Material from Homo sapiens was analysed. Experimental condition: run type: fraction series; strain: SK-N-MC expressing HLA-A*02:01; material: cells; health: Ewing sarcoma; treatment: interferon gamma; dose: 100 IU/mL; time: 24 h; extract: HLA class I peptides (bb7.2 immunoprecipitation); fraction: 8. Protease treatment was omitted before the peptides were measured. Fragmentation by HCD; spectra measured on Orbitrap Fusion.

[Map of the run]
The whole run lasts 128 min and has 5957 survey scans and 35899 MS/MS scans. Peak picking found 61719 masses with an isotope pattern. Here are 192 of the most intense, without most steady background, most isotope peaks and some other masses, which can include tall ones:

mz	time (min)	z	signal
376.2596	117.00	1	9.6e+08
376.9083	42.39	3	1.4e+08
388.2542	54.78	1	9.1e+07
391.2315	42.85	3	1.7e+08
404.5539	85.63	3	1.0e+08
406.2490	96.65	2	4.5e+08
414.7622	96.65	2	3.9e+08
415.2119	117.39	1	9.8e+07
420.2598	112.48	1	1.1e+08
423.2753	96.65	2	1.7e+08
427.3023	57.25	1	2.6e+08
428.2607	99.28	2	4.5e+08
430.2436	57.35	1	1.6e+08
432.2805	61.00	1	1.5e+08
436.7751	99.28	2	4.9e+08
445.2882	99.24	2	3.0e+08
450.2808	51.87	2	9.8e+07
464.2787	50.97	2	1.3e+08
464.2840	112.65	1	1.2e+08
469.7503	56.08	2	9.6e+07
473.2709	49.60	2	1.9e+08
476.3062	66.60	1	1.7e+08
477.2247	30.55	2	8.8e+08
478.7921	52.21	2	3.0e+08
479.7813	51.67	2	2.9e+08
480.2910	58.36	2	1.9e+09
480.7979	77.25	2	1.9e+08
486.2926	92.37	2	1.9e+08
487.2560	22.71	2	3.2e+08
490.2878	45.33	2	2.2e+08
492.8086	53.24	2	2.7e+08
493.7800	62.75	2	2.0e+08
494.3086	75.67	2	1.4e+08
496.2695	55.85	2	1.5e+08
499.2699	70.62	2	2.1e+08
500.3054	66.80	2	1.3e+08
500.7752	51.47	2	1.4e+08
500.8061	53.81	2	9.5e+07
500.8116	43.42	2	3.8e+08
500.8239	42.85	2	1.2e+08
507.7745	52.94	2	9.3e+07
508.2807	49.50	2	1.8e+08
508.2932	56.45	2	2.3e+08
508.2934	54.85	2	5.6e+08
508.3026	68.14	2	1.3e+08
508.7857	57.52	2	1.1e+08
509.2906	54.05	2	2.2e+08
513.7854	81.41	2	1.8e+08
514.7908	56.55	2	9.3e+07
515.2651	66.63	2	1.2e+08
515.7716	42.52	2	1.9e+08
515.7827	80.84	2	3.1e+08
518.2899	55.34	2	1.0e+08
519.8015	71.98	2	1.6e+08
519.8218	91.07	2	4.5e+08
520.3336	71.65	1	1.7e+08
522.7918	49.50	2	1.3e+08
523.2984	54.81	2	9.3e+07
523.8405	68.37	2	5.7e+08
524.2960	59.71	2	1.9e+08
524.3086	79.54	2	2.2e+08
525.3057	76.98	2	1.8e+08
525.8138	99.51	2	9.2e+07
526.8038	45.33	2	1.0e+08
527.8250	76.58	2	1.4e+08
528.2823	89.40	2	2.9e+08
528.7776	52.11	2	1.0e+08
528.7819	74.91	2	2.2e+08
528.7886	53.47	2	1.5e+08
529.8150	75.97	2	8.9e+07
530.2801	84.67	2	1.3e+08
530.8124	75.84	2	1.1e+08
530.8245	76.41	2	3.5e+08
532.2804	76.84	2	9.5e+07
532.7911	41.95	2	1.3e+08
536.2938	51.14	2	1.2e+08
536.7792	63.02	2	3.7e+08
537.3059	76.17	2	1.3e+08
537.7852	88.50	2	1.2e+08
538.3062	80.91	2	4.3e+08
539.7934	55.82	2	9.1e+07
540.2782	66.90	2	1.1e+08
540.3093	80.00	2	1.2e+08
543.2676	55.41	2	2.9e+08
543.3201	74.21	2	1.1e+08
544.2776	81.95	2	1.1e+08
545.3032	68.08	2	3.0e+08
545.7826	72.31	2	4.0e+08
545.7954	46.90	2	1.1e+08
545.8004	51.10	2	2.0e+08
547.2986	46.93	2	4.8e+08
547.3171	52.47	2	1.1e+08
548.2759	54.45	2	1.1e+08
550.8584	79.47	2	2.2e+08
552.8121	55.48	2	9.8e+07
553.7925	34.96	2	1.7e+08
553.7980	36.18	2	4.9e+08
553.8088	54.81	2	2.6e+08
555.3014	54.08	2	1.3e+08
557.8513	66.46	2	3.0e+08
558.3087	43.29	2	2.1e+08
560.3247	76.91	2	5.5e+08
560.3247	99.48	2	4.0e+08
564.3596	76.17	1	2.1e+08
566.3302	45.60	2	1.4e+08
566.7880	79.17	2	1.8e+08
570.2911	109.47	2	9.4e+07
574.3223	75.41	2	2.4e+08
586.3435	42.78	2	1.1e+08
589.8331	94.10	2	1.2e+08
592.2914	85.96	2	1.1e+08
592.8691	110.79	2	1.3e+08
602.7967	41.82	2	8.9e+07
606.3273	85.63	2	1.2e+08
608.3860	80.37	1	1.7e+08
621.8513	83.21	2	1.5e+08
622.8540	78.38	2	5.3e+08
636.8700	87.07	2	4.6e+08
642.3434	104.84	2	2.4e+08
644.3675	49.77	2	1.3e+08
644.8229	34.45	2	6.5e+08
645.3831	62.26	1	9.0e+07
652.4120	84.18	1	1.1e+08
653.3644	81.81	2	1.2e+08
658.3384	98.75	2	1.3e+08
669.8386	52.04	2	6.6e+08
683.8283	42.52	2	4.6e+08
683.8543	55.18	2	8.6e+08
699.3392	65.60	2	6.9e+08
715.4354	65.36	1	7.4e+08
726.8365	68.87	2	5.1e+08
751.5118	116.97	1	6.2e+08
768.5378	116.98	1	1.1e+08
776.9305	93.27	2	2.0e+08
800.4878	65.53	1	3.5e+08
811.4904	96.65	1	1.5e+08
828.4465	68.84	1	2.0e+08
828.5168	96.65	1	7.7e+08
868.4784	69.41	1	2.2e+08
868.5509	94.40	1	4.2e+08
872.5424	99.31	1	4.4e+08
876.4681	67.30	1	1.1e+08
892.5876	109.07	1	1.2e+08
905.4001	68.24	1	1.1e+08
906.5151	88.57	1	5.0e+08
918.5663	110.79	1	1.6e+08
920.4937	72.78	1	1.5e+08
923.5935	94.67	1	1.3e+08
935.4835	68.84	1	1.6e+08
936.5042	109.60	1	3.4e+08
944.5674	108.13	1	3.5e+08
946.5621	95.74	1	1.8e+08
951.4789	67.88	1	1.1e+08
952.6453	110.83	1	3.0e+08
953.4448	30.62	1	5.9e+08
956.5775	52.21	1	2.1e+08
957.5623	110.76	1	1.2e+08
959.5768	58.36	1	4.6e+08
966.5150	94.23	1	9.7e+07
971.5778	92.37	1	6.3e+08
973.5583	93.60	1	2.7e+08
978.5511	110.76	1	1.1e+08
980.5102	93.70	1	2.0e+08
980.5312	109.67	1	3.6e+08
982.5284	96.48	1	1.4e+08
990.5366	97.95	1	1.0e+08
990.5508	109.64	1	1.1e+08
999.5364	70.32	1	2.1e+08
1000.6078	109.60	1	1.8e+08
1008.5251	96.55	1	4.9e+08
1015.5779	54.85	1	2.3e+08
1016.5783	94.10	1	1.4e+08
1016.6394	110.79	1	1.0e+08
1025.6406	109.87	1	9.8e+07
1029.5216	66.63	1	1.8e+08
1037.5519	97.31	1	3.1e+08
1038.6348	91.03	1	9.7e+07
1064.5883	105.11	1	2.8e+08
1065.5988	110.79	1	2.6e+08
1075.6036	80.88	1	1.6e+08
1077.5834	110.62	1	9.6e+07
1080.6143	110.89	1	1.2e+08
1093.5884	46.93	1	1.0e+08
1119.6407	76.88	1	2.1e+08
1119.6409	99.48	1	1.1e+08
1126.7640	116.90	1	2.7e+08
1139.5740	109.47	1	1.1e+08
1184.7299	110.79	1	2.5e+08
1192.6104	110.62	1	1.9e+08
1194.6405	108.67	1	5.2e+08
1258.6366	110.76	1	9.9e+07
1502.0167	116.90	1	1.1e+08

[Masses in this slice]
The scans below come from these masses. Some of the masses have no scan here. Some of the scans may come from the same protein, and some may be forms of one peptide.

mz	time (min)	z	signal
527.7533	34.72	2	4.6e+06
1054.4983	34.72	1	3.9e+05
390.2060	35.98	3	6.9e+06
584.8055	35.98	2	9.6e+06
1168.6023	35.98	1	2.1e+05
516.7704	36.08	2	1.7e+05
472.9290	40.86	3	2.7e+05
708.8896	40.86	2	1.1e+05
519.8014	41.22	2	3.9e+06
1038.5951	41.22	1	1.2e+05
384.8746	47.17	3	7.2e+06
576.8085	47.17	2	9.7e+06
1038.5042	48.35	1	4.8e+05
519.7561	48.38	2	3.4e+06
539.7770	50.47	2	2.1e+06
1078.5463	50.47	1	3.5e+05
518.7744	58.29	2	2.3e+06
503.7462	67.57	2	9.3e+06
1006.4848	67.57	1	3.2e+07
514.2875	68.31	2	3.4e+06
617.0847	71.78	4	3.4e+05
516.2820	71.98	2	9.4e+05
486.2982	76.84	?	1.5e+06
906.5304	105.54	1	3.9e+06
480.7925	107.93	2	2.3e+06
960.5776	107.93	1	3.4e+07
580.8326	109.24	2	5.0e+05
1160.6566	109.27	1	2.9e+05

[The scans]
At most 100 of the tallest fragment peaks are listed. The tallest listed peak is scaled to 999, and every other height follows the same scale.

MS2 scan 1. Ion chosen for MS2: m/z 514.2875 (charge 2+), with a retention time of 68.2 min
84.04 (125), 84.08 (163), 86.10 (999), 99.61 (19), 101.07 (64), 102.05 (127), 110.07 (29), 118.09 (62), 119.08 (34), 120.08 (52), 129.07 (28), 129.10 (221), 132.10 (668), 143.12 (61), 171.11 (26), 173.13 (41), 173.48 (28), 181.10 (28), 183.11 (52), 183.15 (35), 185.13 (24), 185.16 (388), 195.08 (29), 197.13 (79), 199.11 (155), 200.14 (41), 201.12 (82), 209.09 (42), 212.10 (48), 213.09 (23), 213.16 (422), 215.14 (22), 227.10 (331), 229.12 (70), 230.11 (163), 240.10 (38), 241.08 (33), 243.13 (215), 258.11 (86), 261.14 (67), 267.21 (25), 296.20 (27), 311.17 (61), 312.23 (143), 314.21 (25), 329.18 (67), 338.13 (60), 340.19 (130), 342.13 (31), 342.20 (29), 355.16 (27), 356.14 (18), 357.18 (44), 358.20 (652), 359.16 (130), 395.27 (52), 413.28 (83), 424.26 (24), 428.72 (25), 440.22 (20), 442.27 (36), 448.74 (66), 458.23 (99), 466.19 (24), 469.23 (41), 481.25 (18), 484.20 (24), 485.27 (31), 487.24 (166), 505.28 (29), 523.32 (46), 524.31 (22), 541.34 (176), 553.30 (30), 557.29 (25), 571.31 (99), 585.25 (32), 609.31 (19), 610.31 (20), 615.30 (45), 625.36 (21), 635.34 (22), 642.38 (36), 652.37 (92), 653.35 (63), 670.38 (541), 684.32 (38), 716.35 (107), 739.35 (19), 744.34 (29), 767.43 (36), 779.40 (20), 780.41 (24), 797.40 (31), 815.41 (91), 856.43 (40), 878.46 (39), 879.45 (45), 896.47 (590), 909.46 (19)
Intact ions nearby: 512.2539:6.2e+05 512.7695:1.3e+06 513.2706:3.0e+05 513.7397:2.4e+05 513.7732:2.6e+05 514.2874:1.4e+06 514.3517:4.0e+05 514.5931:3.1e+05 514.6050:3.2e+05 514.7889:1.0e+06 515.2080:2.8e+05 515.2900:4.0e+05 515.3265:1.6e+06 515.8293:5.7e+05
Proposed sequence: VLVTQEPEI (confidence 0.99)
Assignments: 84.04 Imm-E-H2O; 86.10 Imm-L/I; 101.07 Imm-Q; 102.05 Imm-E; 132.10 y1; 173.13 VT-CO internal; 183.11 VT-H2O internal; 185.16 a2; 199.11 EP-CO internal; 201.12 VT internal; 209.09 EP-H2O internal; 212.10 TQ-H2O internal; 213.16 b2; 227.10 EP internal; 230.11 TQ internal; 240.10 QE-H2O internal; 243.13 y2-H2O; 258.11 QE internal; 261.14 y2; 296.20 LVT-H2O internal; 311.17 VTQ-H2O internal; 312.23 b3; 314.21 LVT internal; 329.18 VTQ internal; 338.13 EPE-H2O internal; 340.19 y3-H2O; 355.16 QEP internal; 356.14 EPE internal; 358.20 y3; 359.16 TQE internal; 395.27 b4-H2O; 413.28 b4; 442.27 LVTQ internal; 458.23 VTQE internal; 469.23 y4-H2O; 484.20 QEPE internal; 487.24 y4; 505.28 precursor-H2O^2; 523.32 b5-H2O; 524.31 b5-NH3; 541.34 b5; 615.30 y5; 642.38 a6; 652.37 b6-H2O; 653.35 b6-NH3; 670.38 b6; 716.35 y6; 767.43 b7; 797.40 y7-H2O; 815.41 y7; 878.46 b8-H2O; 879.45 b8-NH3; 896.47 b8

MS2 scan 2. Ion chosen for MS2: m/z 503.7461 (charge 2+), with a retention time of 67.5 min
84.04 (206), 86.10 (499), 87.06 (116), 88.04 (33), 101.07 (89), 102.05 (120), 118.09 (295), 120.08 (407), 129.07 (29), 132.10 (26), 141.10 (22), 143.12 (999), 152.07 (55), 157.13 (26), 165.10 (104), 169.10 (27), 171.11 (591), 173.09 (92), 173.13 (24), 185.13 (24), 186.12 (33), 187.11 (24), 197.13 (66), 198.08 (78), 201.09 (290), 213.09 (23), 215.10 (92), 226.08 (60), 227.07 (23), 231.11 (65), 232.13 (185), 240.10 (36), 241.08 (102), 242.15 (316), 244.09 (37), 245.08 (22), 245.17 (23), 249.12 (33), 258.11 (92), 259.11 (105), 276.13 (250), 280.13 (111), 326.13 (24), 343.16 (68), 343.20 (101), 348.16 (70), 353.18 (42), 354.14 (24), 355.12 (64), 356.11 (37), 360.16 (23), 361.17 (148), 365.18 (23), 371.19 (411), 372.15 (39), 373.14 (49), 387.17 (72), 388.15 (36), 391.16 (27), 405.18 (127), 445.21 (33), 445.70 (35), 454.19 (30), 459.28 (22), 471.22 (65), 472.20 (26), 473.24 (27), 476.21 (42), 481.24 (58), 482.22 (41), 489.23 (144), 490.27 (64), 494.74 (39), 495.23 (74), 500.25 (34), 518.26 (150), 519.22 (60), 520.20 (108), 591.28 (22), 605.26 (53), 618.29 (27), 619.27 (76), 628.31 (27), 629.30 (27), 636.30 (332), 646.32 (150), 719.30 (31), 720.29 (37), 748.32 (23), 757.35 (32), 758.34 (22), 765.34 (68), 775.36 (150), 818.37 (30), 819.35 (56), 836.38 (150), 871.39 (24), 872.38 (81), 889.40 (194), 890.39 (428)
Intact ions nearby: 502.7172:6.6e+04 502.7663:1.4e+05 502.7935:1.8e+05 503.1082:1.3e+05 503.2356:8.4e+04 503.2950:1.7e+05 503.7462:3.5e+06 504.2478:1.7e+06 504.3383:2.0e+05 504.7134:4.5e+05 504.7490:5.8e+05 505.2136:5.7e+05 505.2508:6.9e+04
Proposed sequence: GLAEFQENV (confidence 0.99)
Assignments: 84.04 Imm-E-H2O; 86.10 Imm-L/I; 87.06 Imm-N; 101.07 Imm-Q; 102.05 Imm-E; 118.09 y1; 120.08 Imm-F; 143.12 a2; 157.13 LA-CO internal; 171.11 b2; 173.09 AE-CO internal; 185.13 LA internal; 201.09 AE internal; 215.10 y2-NH3; 226.08 EN-H2O internal; 232.13 y2; 240.10 QE-H2O internal; 242.15 b3; 244.09 EN internal; 258.11 QE internal; 276.13 FQ internal; 343.16 y3-H2O; 343.20 a4; 348.16 AEF internal; 353.18 b4-H2O; 354.14 QEN-H2O internal; 361.17 y3; 371.19 b4; 372.15 QEN internal; 387.17 EFQ-H2O internal; 405.18 EFQ internal; 471.22 y4-H2O; 472.20 y4-NH3; 476.21 AEFQ internal; 489.23 y4; 490.27 a5; 494.74 precursor-H2O^2; 495.23 precursor-NH3^2; 500.25 b5-H2O; 518.26 b5; 519.22 FQEN internal; 618.29 y5-H2O; 619.27 y5-NH3; 628.31 b6-H2O; 629.30 b6-NH3; 636.30 y5; 646.32 b6; 748.32 y6-NH3; 757.35 b7-H2O; 758.34 b7-NH3; 765.34 y6; 775.36 b7; 818.37 y7-H2O; 819.35 y7-NH3; 836.38 y7; 871.39 b8-H2O; 872.38 b8-NH3; 889.40 b8

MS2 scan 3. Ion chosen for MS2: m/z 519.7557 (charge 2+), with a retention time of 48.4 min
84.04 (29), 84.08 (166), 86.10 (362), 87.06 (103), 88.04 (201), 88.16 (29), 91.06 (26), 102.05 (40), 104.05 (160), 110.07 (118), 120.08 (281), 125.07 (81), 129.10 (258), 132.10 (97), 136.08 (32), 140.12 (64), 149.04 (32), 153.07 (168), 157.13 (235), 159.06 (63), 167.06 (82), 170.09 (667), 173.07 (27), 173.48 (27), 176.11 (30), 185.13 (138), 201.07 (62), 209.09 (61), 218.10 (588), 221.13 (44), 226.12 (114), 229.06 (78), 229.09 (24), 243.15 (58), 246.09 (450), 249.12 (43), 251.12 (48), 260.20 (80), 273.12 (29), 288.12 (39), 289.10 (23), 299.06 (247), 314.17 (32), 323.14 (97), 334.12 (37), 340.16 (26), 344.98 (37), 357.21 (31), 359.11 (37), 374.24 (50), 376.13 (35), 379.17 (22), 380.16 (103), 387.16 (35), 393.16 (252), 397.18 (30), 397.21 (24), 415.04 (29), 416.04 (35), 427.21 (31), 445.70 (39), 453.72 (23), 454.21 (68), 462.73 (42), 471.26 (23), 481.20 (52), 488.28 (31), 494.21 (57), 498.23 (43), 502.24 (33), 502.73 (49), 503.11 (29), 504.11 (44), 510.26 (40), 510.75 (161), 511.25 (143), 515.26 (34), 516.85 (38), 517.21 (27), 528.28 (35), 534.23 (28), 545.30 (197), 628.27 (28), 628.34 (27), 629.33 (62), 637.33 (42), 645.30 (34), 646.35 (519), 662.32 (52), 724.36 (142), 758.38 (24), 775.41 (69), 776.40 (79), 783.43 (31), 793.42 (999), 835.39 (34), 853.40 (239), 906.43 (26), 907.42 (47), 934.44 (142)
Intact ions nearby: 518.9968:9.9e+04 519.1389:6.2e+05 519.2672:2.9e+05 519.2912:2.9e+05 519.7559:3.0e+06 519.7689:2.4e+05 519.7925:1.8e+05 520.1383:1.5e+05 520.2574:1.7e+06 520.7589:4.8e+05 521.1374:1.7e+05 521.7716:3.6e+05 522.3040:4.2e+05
Proposed sequence: NMFTGNNKI (confidence 0.99)
Assignments: 84.08 Imm-K-NH3; 86.10 Imm-L/I; 87.06 a1; 104.05 Imm-M; 120.08 Imm-F; 132.10 y1; 218.10 a2; 221.13 FT-CO internal; 229.06 b2-NH3; 229.09 NN internal; 243.15 NK internal; 246.09 b2; 249.12 FT internal; 260.20 y2; 273.12 TGN internal; 357.21 y3-NH3; 374.24 y3; 376.13 b3-NH3; 387.16 TGNN internal; 393.16 b3; 397.21 y7^2; 445.70 b8-NH3^2; 453.72 y8-H2O^2; 454.21 b8^2; 462.73 y8^2; 471.26 y4-NH3; 488.28 y4; 494.21 b4; 510.75 precursor-H2O^2; 511.25 precursor-NH3^2; 528.28 y5-NH3; 545.30 y5; 628.34 y6-H2O; 629.33 y6-NH3; 646.35 y6; 775.41 y7-H2O; 776.40 y7-NH3; 793.42 y7; 907.42 b8

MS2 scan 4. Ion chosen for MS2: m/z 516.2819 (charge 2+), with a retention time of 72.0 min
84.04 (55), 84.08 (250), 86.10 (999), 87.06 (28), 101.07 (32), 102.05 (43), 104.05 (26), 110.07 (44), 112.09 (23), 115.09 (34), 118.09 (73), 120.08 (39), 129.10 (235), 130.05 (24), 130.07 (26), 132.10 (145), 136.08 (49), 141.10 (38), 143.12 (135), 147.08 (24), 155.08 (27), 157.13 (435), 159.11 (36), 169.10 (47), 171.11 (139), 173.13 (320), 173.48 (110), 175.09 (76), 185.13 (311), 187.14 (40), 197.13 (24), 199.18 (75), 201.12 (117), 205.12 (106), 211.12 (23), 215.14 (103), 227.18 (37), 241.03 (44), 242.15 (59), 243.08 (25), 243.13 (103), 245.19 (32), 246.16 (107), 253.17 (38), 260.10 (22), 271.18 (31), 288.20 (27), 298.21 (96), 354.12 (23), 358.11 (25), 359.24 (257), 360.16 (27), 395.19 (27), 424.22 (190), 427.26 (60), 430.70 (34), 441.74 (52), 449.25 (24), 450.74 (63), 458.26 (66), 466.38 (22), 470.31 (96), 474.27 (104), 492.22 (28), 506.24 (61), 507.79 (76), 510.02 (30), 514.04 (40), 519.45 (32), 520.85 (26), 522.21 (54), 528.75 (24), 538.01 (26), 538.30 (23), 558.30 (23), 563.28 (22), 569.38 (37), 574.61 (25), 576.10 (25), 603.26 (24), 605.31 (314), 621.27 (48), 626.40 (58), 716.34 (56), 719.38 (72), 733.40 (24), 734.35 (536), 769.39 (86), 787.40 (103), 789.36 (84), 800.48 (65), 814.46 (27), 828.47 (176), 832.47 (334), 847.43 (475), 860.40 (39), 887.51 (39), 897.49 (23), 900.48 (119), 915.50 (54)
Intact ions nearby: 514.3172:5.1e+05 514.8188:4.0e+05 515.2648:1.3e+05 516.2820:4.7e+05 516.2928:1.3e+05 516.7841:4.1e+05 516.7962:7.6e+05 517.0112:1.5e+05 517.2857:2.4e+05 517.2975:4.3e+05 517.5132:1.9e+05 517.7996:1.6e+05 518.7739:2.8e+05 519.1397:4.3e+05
Proposed sequence: ALLEMDARL (confidence 0.99)
Assignments: 84.04 Imm-E-H2O; 86.10 Imm-L/I; 102.05 Imm-E; 104.05 Imm-M; 112.09 Imm-R-NH3; 132.10 y1; 157.13 a2; 185.13 b2; 199.18 LL-CO internal; 215.14 LE-CO internal; 227.18 LL internal; 243.13 LE internal; 271.18 y2-NH3; 288.20 y2; 298.21 b3; 359.24 y3; 424.22 y7^2; 427.26 b4; 450.74 b8^2; 474.27 y4; 558.30 b5; 605.31 y5; 716.34 y6-H2O; 734.35 y6; 847.43 y7

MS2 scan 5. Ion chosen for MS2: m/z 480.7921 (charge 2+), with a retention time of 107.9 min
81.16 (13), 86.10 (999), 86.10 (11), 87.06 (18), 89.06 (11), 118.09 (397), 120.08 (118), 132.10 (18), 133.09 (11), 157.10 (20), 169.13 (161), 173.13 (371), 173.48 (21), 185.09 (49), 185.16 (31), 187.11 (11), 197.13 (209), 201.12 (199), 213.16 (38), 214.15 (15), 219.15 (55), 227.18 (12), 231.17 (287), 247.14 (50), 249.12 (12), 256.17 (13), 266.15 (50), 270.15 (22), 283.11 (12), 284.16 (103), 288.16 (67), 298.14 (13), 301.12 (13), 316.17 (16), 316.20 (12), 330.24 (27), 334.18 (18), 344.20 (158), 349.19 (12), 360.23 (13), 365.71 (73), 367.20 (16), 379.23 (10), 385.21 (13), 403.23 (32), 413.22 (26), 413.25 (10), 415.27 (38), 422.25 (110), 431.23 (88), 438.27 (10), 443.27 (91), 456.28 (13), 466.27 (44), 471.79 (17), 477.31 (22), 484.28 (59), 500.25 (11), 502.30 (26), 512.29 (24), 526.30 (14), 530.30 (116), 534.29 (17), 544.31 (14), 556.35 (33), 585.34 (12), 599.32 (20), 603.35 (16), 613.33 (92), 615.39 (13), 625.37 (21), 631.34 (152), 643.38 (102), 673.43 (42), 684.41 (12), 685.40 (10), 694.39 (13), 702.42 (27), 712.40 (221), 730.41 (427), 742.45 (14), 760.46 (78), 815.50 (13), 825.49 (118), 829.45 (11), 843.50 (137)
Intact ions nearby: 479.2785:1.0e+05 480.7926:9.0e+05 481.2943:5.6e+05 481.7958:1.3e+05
Proposed sequence: SLSPVFVIV (confidence 0.99)
Assignments: 86.10 Imm-L/I; 118.09 y1; 120.08 Imm-F; 157.10 SP-CO internal; 169.13 PV-CO internal; 173.13 a2; 185.09 SP internal; 197.13 PV internal; 201.12 b2; 213.16 y2-H2O; 219.15 VF-CO internal; 231.17 y2; 247.14 VF internal; 266.15 SPV-H2O internal; 270.15 b3-H2O; 284.16 SPV internal; 288.16 b3; 330.24 y3; 344.20 PVF internal; 360.23 FVI internal; 367.20 b4-H2O; 385.21 b4; 431.23 SPVF internal; 443.27 PVFV internal; 456.28 a5; 466.27 b5-H2O; 471.79 precursor-H2O^2; 477.31 y4; 484.28 b5; 556.35 PVFVI internal; 603.35 a6; 613.33 b6-H2O; 631.34 b6; 673.43 y6; 702.42 a7; 712.40 b7-H2O; 730.41 b7; 742.45 y7-H2O; 760.46 y7; 815.50 a8; 825.49 b8-H2O; 843.50 b8

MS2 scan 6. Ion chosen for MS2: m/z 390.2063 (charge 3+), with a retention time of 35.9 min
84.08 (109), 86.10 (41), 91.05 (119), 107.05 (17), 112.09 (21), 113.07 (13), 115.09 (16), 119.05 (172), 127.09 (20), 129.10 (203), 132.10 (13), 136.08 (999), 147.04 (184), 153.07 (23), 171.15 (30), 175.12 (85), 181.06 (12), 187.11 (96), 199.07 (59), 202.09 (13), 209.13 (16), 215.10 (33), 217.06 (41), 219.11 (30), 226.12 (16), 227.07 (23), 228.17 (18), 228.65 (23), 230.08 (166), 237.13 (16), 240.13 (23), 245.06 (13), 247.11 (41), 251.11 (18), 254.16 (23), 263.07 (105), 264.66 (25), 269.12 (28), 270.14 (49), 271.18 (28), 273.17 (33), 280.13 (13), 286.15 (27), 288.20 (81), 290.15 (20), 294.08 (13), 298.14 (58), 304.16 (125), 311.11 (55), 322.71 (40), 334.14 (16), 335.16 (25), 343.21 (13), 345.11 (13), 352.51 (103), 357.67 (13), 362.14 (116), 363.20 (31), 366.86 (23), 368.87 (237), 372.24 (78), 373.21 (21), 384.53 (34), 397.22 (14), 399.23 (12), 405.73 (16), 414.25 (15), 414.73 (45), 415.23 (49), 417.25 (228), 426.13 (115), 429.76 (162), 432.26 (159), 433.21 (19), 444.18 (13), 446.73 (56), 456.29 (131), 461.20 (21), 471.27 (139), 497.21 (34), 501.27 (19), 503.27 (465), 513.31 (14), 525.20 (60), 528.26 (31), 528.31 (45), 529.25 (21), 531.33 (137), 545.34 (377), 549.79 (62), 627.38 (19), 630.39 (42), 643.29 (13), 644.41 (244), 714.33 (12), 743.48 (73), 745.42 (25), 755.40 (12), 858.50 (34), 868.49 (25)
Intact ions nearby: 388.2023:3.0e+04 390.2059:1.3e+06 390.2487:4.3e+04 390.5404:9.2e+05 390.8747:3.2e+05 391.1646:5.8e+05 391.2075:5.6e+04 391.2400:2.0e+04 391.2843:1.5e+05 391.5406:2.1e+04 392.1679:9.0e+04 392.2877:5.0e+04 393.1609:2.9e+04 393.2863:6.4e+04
Proposed sequence: YM(ox)DVVKERI (confidence 0.99)
Assignments: 84.08 Imm-K-NH3; 86.10 Imm-L/I; 112.09 Imm-R-NH3; 132.10 y1; 136.08 Imm-Y; 187.11 DV-CO internal; 209.13 y3^2; 215.10 DV internal; 228.17 VK internal; 247.11 b2-CH4SO; 263.07 M(ox)D internal; 264.66 y4-NH3^2; 271.18 y2-NH3; 273.17 y4^2; 286.15 ER internal; 288.20 y2; 311.11 b2; 322.71 y5^2; 362.14 b3-CH4SO; 368.87 precursor-CH4SO^3; 372.24 y6^2; 384.53 precursor-NH3^3; 399.23 y3-H2O; 414.25 KER internal; 417.25 y3; 426.13 b3; 429.76 y7^2; 461.20 b4-CH4SO; 471.27 y8-CH4SO^2; 497.21 a4; 503.27 y8^2; 513.31 VKER internal; 525.20 b4; 528.31 y4-NH3; 545.34 y4; 627.38 y5-NH3; 644.41 y5; 743.48 y6; 858.50 y7

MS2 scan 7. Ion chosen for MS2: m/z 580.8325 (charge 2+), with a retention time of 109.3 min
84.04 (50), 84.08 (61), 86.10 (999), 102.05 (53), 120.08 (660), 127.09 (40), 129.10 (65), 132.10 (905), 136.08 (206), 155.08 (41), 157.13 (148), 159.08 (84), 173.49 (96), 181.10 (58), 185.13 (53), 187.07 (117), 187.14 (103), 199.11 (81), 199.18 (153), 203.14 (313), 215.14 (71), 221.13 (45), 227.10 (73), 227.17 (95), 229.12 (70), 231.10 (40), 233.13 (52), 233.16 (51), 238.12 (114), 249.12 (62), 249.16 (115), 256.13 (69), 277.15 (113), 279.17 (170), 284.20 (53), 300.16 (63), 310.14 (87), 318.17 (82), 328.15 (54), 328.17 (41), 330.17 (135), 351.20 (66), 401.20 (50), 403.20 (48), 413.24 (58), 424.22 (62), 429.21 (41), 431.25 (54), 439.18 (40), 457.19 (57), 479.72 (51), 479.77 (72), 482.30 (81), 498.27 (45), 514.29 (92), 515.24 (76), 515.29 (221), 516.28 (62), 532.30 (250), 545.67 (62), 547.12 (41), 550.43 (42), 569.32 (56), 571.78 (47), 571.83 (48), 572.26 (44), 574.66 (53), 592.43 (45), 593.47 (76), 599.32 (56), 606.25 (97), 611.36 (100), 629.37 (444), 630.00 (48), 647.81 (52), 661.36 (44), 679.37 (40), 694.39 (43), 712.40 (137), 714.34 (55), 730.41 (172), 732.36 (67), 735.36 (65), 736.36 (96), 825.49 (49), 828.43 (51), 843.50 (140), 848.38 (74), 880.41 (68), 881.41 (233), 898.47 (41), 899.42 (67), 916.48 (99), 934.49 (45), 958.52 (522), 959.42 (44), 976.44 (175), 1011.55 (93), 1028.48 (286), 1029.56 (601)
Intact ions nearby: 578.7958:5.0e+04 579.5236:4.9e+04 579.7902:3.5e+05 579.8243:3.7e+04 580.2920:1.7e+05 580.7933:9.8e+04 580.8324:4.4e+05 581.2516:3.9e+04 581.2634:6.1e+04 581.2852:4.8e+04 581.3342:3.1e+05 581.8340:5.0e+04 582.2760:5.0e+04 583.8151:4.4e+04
Proposed sequence: ILGPTFTLDAL (confidence 0.99)
Assignments: 86.10 Imm-L/I; 120.08 Imm-F; 127.09 GP-CO internal; 132.10 y1; 155.08 GP internal; 159.08 DA-CO internal; 181.10 PT-H2O internal; 185.13 y2-H2O; 187.07 DA internal; 187.14 TL-CO internal; 199.11 PT internal; 199.18 a2; 203.14 y2; 215.14 TL internal; 221.13 TF-CO internal; 227.17 b2; 229.12 LD internal; 238.12 GPT-H2O internal; 249.12 TF internal; 256.13 GPT internal; 284.20 b3; 300.16 y3-H2O; 318.17 y3; 330.17 TLD internal; 401.20 TLDA internal; 403.20 GPTF internal; 413.24 y4-H2O; 431.25 y4; 482.30 b5; 514.29 y5-H2O; 532.30 y5; 571.83 precursor-H2O^2; 611.36 b6-H2O; 629.37 b6; 661.36 y6-H2O; 679.37 y6; 712.40 b7-H2O; 730.41 b7; 825.49 b8-H2O; 843.50 b8; 916.48 y9-H2O; 934.49 y9; 958.52 b9; 1011.55 b10-H2O; 1029.56 b10

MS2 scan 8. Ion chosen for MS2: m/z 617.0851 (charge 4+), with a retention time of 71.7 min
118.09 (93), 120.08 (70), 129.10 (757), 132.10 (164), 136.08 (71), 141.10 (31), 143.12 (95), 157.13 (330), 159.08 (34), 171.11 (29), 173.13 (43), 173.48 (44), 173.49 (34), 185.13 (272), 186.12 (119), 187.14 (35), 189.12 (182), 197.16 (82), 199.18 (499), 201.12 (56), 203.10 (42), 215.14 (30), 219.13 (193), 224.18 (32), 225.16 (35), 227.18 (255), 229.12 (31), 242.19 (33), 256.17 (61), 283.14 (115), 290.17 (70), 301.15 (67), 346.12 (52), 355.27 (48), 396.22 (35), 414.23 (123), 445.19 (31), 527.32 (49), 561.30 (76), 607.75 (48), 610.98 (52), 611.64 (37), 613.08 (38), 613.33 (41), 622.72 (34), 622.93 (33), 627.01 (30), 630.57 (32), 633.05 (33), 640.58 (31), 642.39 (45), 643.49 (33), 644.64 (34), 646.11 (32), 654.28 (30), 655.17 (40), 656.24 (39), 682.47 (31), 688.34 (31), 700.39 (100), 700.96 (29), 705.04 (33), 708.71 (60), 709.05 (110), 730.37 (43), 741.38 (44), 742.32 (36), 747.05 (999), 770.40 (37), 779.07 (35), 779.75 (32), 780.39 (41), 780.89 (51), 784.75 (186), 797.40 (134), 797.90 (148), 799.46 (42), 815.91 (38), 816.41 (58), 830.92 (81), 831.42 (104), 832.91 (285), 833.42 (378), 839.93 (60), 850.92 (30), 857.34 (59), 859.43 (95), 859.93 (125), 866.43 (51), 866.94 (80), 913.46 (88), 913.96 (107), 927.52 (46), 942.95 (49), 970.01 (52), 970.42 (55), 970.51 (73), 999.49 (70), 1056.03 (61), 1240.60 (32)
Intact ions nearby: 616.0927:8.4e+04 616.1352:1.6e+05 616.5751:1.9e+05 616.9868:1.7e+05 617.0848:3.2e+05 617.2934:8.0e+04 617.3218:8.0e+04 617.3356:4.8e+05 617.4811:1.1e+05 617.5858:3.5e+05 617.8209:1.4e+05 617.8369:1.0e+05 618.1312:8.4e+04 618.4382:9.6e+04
Proposed sequence: not identified

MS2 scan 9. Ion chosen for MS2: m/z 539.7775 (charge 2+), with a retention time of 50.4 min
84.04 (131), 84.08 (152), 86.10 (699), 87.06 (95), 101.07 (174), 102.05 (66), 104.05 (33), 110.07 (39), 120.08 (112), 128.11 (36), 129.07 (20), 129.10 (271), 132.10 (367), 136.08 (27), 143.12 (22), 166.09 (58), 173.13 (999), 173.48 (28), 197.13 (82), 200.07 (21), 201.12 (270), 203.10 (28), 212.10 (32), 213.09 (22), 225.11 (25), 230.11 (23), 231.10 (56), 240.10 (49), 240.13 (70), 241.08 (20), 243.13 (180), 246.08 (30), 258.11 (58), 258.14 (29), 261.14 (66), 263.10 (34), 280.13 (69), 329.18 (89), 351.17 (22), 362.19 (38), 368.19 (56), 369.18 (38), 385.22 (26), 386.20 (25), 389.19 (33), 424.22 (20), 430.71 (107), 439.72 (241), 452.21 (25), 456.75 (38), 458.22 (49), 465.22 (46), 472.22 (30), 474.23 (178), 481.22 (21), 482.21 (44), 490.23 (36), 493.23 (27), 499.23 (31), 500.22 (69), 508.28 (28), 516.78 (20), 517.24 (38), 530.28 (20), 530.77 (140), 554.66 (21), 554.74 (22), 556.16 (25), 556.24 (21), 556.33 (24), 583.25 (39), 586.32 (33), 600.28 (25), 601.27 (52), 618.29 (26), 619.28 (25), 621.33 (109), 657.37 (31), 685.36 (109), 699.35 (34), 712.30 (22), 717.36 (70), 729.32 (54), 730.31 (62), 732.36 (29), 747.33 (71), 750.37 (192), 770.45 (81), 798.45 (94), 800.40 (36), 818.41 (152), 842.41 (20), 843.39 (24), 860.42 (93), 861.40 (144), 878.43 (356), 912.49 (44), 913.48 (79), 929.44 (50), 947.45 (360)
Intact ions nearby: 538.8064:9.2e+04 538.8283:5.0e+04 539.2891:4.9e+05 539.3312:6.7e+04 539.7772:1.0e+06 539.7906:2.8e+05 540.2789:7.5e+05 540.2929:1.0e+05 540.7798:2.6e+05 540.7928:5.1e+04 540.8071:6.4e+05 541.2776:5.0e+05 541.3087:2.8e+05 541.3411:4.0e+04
Proposed sequence: SLQEKMTEI (confidence 0.99)
Assignments: 84.04 Imm-E-H2O; 84.08 Imm-K-NH3; 86.10 Imm-L/I; 101.07 Imm-Q; 102.05 Imm-E; 104.05 Imm-M; 132.10 y1; 173.13 a2; 201.12 b2; 203.10 TE-CO internal; 213.09 TE-H2O internal; 230.11 QE-CO internal; 231.10 TE internal; 240.10 QE-H2O internal; 240.13 EK-H2O internal; 243.13 y2-H2O; 258.11 QE internal; 258.14 EK internal; 261.14 y2; 329.18 b3; 362.19 y3; 368.19 QEK-H2O internal; 386.20 QEK internal; 389.19 EKM internal; 430.71 y7-H2O^2; 439.72 y7^2; 458.22 b4; 465.22 b8-H2O^2; 474.23 b8^2; 490.23 EKMT internal; 493.23 y4; 517.24 QEKM internal; 530.77 precursor-H2O^2; 586.32 b5; 621.33 y5; 699.35 b6-H2O; 717.36 b6; 732.36 y6-H2O; 750.37 y6; 800.40 b7-H2O; 818.41 b7; 860.42 y7-H2O; 861.40 y7-NH3; 878.43 y7; 929.44 b8-H2O; 947.45 b8

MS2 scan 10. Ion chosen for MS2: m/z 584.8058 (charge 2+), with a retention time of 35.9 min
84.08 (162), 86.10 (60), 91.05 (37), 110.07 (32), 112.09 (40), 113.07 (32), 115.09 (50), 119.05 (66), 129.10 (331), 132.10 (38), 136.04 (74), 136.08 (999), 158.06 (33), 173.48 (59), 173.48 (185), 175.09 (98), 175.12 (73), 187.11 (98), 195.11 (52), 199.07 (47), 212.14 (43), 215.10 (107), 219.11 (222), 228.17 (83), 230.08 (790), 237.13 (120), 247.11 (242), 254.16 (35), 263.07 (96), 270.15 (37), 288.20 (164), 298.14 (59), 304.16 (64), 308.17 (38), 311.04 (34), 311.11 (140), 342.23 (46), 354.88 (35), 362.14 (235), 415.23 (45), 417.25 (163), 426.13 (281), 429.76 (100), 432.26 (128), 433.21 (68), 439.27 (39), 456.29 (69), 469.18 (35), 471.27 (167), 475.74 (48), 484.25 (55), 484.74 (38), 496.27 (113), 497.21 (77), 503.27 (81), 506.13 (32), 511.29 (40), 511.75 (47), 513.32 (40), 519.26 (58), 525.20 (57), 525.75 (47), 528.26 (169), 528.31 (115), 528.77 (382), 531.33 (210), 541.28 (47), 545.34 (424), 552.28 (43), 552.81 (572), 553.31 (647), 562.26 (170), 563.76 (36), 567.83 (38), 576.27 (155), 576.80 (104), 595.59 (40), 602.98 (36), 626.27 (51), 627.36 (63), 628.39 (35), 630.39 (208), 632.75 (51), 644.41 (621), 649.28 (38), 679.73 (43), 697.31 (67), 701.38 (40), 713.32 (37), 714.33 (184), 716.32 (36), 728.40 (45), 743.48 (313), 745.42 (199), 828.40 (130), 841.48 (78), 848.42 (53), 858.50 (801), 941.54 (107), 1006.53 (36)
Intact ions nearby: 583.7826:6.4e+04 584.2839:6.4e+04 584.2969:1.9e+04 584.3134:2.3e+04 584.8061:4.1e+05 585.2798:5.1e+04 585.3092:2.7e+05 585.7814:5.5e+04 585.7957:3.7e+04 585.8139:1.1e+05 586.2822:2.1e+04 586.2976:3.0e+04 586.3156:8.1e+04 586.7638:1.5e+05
Same neutral mass as scan 6, in a different charge state and at about the same time. The peaks in common include scan 6's y2, y3, y4, y5, y6, y7, y7^2 and y8^2.
Proposed sequence: YM(ox)DVVKERI (confidence 0.99)
Assignments: 84.08 Imm-K-NH3; 86.10 Imm-L/I; 112.09 Imm-R-NH3; 132.10 y1; 136.08 Imm-Y; 247.11 b2-CH4SO; 288.20 y2; 311.11 b2; 362.14 b3-CH4SO; 417.25 y3; 426.13 b3; 429.76 y7^2; 471.27 y8-CH4SO^2; 497.21 a4; 503.27 y8^2; 513.32 VKER internal; 519.26 b8^2; 525.20 b4; 528.31 y4-NH3; 545.34 y4; 552.81 precursor-CH4SO^2; 553.31 precursor-CH4SO^2+i; 644.41 y5; 743.48 y6; 841.48 y7-NH3; 858.50 y7; 941.54 y8-CH4SO

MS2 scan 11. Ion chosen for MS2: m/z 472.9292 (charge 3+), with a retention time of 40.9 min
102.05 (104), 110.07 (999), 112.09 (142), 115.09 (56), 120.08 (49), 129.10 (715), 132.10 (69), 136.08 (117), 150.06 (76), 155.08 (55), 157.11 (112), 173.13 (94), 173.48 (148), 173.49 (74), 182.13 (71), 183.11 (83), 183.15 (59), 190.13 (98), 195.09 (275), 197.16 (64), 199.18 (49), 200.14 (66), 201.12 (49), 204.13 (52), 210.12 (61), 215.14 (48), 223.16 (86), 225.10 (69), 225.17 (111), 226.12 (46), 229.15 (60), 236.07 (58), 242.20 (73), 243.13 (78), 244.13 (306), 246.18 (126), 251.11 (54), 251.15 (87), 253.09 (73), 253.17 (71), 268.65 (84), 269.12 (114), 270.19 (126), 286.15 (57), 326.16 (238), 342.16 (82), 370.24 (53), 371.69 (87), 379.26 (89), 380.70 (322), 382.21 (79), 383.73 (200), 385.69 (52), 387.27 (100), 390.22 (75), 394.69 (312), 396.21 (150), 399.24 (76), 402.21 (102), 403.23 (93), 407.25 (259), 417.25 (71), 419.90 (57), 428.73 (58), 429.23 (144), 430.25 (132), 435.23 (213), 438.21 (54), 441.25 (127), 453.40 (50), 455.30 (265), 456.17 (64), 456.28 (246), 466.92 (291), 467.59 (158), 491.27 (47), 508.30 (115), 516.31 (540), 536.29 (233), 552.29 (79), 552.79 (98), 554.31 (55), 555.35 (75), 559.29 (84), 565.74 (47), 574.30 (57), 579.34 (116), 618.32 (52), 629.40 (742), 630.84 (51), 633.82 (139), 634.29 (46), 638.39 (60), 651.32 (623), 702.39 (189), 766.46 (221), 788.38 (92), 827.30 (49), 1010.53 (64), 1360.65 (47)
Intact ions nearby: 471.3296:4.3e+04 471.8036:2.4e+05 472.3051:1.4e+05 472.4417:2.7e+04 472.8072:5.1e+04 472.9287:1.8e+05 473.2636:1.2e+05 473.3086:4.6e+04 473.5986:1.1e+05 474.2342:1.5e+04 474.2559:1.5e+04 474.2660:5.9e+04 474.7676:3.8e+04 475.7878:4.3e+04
Proposed sequence: RLHEDHLERVL (confidence 0.99)
Assignments: 102.05 Imm-E; 110.07 Imm-H; 112.09 Imm-R-NH3; 132.10 y1; 204.13 b3^2; 215.14 LE-CO internal; 223.16 LH-CO internal; 225.10 DH-CO internal; 242.20 a2; 243.13 LE internal; 251.15 LH internal; 253.09 DH internal; 253.17 b2-NH3; 268.65 b4^2; 270.19 b2; 286.15 ER internal; 326.16 b5^2; 370.24 y3-NH3; 379.26 a3; 383.73 y6^2; 385.69 b6-H2O^2; 387.27 y3; 390.22 b3-NH3; 394.69 b6^2; 399.24 LER internal; 407.25 b3; 441.25 y7^2; 466.92 precursor-H2O^3; 508.30 a4; 516.31 y4; 536.29 b4; 574.30 y9^2; 629.40 y5; 630.84 y10^2; 634.29 b5-NH3; 651.32 b5; 766.46 y6; 788.38 b6; 1010.53 y8

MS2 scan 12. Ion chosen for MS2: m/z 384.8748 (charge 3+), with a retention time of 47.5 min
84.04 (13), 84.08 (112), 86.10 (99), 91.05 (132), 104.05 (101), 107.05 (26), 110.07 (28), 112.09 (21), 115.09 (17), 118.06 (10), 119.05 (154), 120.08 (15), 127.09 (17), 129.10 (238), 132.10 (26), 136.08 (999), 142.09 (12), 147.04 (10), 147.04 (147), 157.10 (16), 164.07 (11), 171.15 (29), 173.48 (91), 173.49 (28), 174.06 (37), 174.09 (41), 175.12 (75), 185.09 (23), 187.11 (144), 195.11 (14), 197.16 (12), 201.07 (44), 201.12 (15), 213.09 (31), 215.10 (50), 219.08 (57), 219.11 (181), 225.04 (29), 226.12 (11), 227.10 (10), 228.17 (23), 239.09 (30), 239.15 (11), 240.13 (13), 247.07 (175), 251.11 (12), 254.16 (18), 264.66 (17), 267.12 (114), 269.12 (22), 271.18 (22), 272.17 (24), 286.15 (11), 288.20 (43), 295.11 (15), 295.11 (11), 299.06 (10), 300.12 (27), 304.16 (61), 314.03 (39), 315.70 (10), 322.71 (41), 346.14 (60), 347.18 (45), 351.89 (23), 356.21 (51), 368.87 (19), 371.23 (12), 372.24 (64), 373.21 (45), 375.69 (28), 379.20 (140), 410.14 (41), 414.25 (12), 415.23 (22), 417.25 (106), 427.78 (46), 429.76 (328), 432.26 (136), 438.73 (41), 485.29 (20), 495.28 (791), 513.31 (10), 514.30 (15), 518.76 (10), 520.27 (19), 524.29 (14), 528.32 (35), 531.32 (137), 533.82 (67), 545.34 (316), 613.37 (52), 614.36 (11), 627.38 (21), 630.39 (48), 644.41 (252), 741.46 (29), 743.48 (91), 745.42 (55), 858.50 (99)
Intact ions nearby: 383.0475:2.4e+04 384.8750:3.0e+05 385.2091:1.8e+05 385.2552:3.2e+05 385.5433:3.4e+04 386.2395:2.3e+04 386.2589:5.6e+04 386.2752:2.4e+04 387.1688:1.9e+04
Relative to scan 10, this peptide measures about 15.99 Da lighter. Recurring here: scan 10's y1, y2, y3, y4, y5, y6, y7 and y7^2. Moved by the same mass, divided by the ion's charge: that scan's b2 to 295.11, b3 to 410.14, y8^2 to 495.28.
Proposed sequence: YMDVVKERI (confidence 0.99)
Assignments: 84.04 Imm-E-H2O; 84.08 Imm-K-NH3; 86.10 Imm-L/I; 104.05 Imm-M; 112.09 Imm-R-NH3; 132.10 y1; 136.08 Imm-Y; 187.11 DV-CO internal; 215.10 DV internal; 219.08 MD-CO internal; 228.17 VK internal; 247.07 MD internal; 264.66 y4-NH3^2; 267.12 a2; 271.18 y2-NH3; 286.15 ER internal; 288.20 y2; 295.11 b2; 322.71 y5^2; 346.14 MDV internal; 372.24 y6^2; 379.20 precursor-NH3^3; 410.14 b3; 414.25 KER internal; 417.25 y3; 429.76 y7^2; 495.28 y8^2; 513.31 VKER internal; 528.32 y4-NH3; 545.34 y4; 627.38 y5-NH3; 644.41 y5; 743.48 y6; 858.50 y7

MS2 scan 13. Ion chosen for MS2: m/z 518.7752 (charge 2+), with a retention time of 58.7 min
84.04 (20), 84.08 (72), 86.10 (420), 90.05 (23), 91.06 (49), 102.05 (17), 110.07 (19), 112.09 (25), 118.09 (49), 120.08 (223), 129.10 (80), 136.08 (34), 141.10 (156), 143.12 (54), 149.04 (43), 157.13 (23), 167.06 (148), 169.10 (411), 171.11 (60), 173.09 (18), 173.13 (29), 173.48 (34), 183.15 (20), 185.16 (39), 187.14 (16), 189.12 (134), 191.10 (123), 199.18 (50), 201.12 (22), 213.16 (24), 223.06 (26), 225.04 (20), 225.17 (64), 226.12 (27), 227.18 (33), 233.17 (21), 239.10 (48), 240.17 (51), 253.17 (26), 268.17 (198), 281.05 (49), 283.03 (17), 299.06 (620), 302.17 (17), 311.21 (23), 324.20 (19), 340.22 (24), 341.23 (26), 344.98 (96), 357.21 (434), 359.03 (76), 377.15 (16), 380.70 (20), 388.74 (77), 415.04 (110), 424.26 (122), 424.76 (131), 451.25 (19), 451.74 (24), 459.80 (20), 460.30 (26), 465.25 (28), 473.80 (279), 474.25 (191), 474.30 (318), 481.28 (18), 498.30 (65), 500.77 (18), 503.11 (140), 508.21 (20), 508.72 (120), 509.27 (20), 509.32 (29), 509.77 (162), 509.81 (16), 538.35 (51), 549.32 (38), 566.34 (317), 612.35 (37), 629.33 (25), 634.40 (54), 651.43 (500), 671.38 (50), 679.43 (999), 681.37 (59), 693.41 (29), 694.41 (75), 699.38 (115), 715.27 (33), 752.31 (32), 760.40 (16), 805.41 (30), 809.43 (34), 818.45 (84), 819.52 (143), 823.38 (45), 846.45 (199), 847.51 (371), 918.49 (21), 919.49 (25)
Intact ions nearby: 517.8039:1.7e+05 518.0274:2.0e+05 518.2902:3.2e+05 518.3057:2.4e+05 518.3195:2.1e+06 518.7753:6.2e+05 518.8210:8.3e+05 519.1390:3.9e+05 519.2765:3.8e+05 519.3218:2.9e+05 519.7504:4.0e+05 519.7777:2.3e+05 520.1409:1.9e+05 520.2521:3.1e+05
Proposed sequence: RLLDGGSFTA (confidence 0.99)
Assignments: 86.10 Imm-L/I; 90.05 y1; 112.09 Imm-R-NH3; 120.08 Imm-F; 173.09 y2-H2O; 191.10 y2; 253.17 b2-NH3; 465.25 b9-H2O^2; 474.25 b9^2; 481.28 b4-NH3; 498.30 b4; 509.77 precursor-H2O^2; 612.35 b6; 671.38 a7; 681.37 b7-H2O; 699.38 b7; 818.45 a8; 846.45 b8

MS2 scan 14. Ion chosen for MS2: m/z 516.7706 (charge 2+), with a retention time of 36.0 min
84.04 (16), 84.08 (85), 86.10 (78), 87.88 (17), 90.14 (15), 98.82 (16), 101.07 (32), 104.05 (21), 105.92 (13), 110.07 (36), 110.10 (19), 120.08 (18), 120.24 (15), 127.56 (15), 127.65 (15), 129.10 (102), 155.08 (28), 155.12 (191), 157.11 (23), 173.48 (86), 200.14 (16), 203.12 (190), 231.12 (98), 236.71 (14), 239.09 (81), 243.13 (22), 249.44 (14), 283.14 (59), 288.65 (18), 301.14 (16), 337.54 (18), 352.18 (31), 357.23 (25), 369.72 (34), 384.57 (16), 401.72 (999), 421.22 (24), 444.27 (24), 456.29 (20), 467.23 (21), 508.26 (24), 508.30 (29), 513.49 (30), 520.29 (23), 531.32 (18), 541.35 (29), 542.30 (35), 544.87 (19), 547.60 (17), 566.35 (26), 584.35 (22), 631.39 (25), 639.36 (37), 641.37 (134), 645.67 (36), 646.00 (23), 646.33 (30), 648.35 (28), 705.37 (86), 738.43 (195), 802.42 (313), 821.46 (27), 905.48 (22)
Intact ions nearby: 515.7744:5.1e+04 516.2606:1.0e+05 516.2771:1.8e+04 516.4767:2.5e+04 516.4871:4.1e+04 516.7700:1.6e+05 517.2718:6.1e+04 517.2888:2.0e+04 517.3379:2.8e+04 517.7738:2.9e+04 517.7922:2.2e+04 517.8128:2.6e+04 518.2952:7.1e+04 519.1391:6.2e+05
Proposed sequence: VMPGQVM(ox)RV (confidence 0.98)
Assignments: 84.04 Imm-Q-NH3; 101.07 Imm-Q; 104.05 Imm-M; 155.08 PG internal; 203.12 a2; 231.12 b2; 283.14 PGQ internal; 357.23 y3-CH4SO; 369.72 y7-CH4SO^2; 401.72 y7^2; 421.22 y3; 456.29 y4-CH4SO; 467.23 y8^2; 508.26 precursor-NH3^2; 520.29 y4; 584.35 y5-CH4SO; 641.37 y6-CH4SO; 648.35 y5; 705.37 y6; 738.43 y7-CH4SO; 802.42 y7

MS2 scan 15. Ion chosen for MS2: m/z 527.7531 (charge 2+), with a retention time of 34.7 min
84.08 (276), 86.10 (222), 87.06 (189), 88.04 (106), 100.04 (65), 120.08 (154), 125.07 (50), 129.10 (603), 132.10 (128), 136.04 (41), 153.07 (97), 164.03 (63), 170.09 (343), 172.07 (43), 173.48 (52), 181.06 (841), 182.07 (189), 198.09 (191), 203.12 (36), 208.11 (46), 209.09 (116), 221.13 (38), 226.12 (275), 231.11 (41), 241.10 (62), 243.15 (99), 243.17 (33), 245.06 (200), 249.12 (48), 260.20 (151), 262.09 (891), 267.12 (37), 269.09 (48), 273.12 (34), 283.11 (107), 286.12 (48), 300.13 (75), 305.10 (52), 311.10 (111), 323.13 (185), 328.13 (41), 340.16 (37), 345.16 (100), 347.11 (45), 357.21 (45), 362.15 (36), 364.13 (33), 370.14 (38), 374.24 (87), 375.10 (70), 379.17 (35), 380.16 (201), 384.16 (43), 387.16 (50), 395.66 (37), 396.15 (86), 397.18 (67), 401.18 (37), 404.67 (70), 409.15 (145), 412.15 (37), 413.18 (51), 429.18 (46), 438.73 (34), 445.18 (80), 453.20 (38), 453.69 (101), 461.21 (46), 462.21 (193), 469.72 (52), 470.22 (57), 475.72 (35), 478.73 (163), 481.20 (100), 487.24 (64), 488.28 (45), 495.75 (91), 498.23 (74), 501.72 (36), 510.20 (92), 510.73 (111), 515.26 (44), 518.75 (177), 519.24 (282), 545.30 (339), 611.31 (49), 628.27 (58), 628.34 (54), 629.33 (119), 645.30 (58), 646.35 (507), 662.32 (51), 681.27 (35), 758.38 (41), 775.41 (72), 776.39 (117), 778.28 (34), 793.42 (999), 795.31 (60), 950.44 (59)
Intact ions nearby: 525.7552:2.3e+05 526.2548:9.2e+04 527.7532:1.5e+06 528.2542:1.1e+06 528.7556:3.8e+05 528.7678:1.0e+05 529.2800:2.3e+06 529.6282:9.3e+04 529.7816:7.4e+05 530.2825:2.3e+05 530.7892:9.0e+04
Relative to scan 3, the neutral mass is about 15.99 Da heavier. Recurring here: that scan's y1, y2, y3, y4, y5, y6 and y7. Moved by the same mass, divided by the ion's charge: that scan's b2 to 262.09, b3 to 409.15, b4 to 510.20, b8^2 to 462.21.
Proposed sequence: NM(ox)FTGNNKI (confidence 0.99)
Assignments: 84.08 Imm-K-NH3; 86.10 Imm-L/I; 87.06 a1; 120.08 Imm-F; 132.10 y1; 172.07 GN internal; 198.09 b2-CH4SO; 221.13 FT-CO internal; 231.11 FT-H2O internal; 243.15 NK internal; 243.17 y2-NH3; 245.06 b2-NH3; 249.12 FT internal; 260.20 y2; 262.09 b2; 273.12 TGN internal; 286.12 GNN internal; 345.16 b3-CH4SO; 357.21 y3-NH3; 374.24 y3; 387.16 TGNN internal; 409.15 b3; 453.20 b8-H2O^2; 453.69 b8-NH3^2; 462.21 b8^2; 488.28 y4; 495.75 precursor-CH4SO^2; 510.20 b4; 518.75 precursor-H2O^2; 519.24 precursor-NH3^2; 545.30 y5; 628.34 y6-H2O; 629.33 y6-NH3; 646.35 y6; 681.27 b6; 775.41 y7-H2O; 776.39 y7-NH3; 778.28 b7-NH3; 793.42 y7; 795.31 b7

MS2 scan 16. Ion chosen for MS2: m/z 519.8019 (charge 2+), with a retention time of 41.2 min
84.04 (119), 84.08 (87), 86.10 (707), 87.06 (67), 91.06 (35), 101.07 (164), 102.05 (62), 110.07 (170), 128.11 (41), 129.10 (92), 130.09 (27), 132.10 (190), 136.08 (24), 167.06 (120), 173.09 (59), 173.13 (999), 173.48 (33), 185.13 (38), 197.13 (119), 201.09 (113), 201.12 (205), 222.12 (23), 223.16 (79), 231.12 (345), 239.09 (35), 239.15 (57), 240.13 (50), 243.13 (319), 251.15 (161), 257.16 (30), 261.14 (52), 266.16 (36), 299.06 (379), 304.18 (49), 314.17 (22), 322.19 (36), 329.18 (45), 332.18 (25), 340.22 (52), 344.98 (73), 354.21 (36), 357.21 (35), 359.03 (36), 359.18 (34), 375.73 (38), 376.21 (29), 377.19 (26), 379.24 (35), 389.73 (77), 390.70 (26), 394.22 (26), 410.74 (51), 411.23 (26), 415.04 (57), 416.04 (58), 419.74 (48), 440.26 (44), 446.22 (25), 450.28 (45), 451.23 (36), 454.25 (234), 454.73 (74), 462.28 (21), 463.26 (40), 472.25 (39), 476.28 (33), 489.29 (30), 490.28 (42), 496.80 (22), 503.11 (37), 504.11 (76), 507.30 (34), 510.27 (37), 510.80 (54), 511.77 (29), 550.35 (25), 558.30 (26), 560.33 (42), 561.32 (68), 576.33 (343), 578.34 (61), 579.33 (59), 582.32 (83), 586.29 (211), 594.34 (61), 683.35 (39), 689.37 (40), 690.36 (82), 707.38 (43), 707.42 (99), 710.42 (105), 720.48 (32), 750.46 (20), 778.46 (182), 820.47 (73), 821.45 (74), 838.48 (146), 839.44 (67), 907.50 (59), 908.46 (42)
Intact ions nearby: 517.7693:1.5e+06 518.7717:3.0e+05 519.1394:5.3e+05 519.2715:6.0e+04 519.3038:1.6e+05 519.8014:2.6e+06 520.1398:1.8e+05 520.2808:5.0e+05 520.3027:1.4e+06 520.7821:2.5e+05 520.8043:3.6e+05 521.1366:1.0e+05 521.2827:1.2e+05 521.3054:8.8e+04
Proposed sequence: SLQKHLAEL (confidence 0.99)
Assignments: 84.04 Imm-E-H2O; 84.08 Imm-K-NH3; 86.10 Imm-L/I; 101.07 Imm-Q; 102.05 Imm-E; 110.07 Imm-H; 132.10 y1; 173.09 AE-CO internal; 173.13 a2; 185.13 LA internal; 201.09 AE internal; 201.12 b2; 223.16 HL-CO internal; 243.13 y2-H2O; 251.15 HL internal; 257.16 QK internal; 261.14 y2; 266.16 KH internal; 314.17 y3-H2O; 322.19 HLA internal; 329.18 b3; 332.18 y3; 354.21 b6^2; 379.24 KHL internal; 389.73 b7^2; 394.22 QKH internal; 410.74 y7-H2O^2; 411.23 y7-NH3^2; 419.74 y7^2; 450.28 KHLA internal; 451.23 HLAE internal; 454.25 b8^2; 476.28 y8^2; 507.30 LQKH internal; 510.80 precursor-H2O^2; 576.33 b5-H2O; 582.32 y5; 594.34 b5; 707.42 b6; 710.42 y6; 750.46 a7; 778.46 b7; 820.47 y7-H2O; 821.45 y7-NH3; 838.48 y7; 907.50 b8

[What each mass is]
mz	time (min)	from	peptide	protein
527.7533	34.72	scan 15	NM(ox)FTGNNKI	HMGCR
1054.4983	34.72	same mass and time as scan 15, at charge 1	NM(ox)FTGNNKI	HMGCR
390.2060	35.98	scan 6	YM(ox)DVVKERI	DDX24
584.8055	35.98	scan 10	YM(ox)DVVKERI	DDX24
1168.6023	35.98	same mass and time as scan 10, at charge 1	YM(ox)DVVKERI	DDX24
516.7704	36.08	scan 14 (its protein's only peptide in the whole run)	VMPGQVM(ox)RV	GPHN (rests on one peptide)
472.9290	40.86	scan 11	RLHEDHLERVL	EXOSC4
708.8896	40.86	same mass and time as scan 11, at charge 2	RLHEDHLERVL	EXOSC4
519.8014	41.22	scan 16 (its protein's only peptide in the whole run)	SLQKHLAEL	PSAP (rests on one peptide)
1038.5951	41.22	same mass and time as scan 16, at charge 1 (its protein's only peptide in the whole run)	SLQKHLAEL	PSAP (rests on one peptide)
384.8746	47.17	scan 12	YMDVVKERI	DDX24
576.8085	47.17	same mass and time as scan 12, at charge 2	YMDVVKERI	DDX24
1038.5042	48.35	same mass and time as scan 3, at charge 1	NMFTGNNKI	HMGCR
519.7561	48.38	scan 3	NMFTGNNKI	HMGCR
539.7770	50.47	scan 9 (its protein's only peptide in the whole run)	SLQEKMTEI	NUGGC (rests on one peptide)
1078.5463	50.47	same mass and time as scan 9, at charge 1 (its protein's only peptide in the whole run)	SLQEKMTEI	NUGGC (rests on one peptide)
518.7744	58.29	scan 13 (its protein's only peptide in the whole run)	RLLDGGSFTA	EEIG2 (rests on one peptide)
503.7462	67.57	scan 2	GLAEFQENV	SPC25
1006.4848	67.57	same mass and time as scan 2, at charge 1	GLAEFQENV	SPC25
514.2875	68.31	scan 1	VLVTQEPEI	HMGCR
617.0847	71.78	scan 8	unknown	-
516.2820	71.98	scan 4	ALLEMDARL	EXOSC4
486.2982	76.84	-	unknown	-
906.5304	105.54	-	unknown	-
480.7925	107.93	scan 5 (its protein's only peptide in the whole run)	SLSPVFVIV	DOLPP1 (rests on one peptide)
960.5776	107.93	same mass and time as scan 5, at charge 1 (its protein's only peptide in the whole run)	SLSPVFVIV	DOLPP1 (rests on one peptide)
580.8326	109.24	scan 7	ILGPTFTLDAL	HMGCR
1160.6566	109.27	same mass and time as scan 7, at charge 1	ILGPTFTLDAL	HMGCR

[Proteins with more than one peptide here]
- Scans 1, 3, 7 and 15: 3 peptides of 3-hydroxy-3-methylglutaryl-coenzyme A reductase (HMGCR, P04035). These scans cover residues 35-43, 163-173 and 428-436 of its 888 residues.
- Scans 4 and 11: 2 peptides of Exosome complex component RRP41 (EXOSC4, Q9NPD3). These scans cover residues 197-214 of its 245 residues.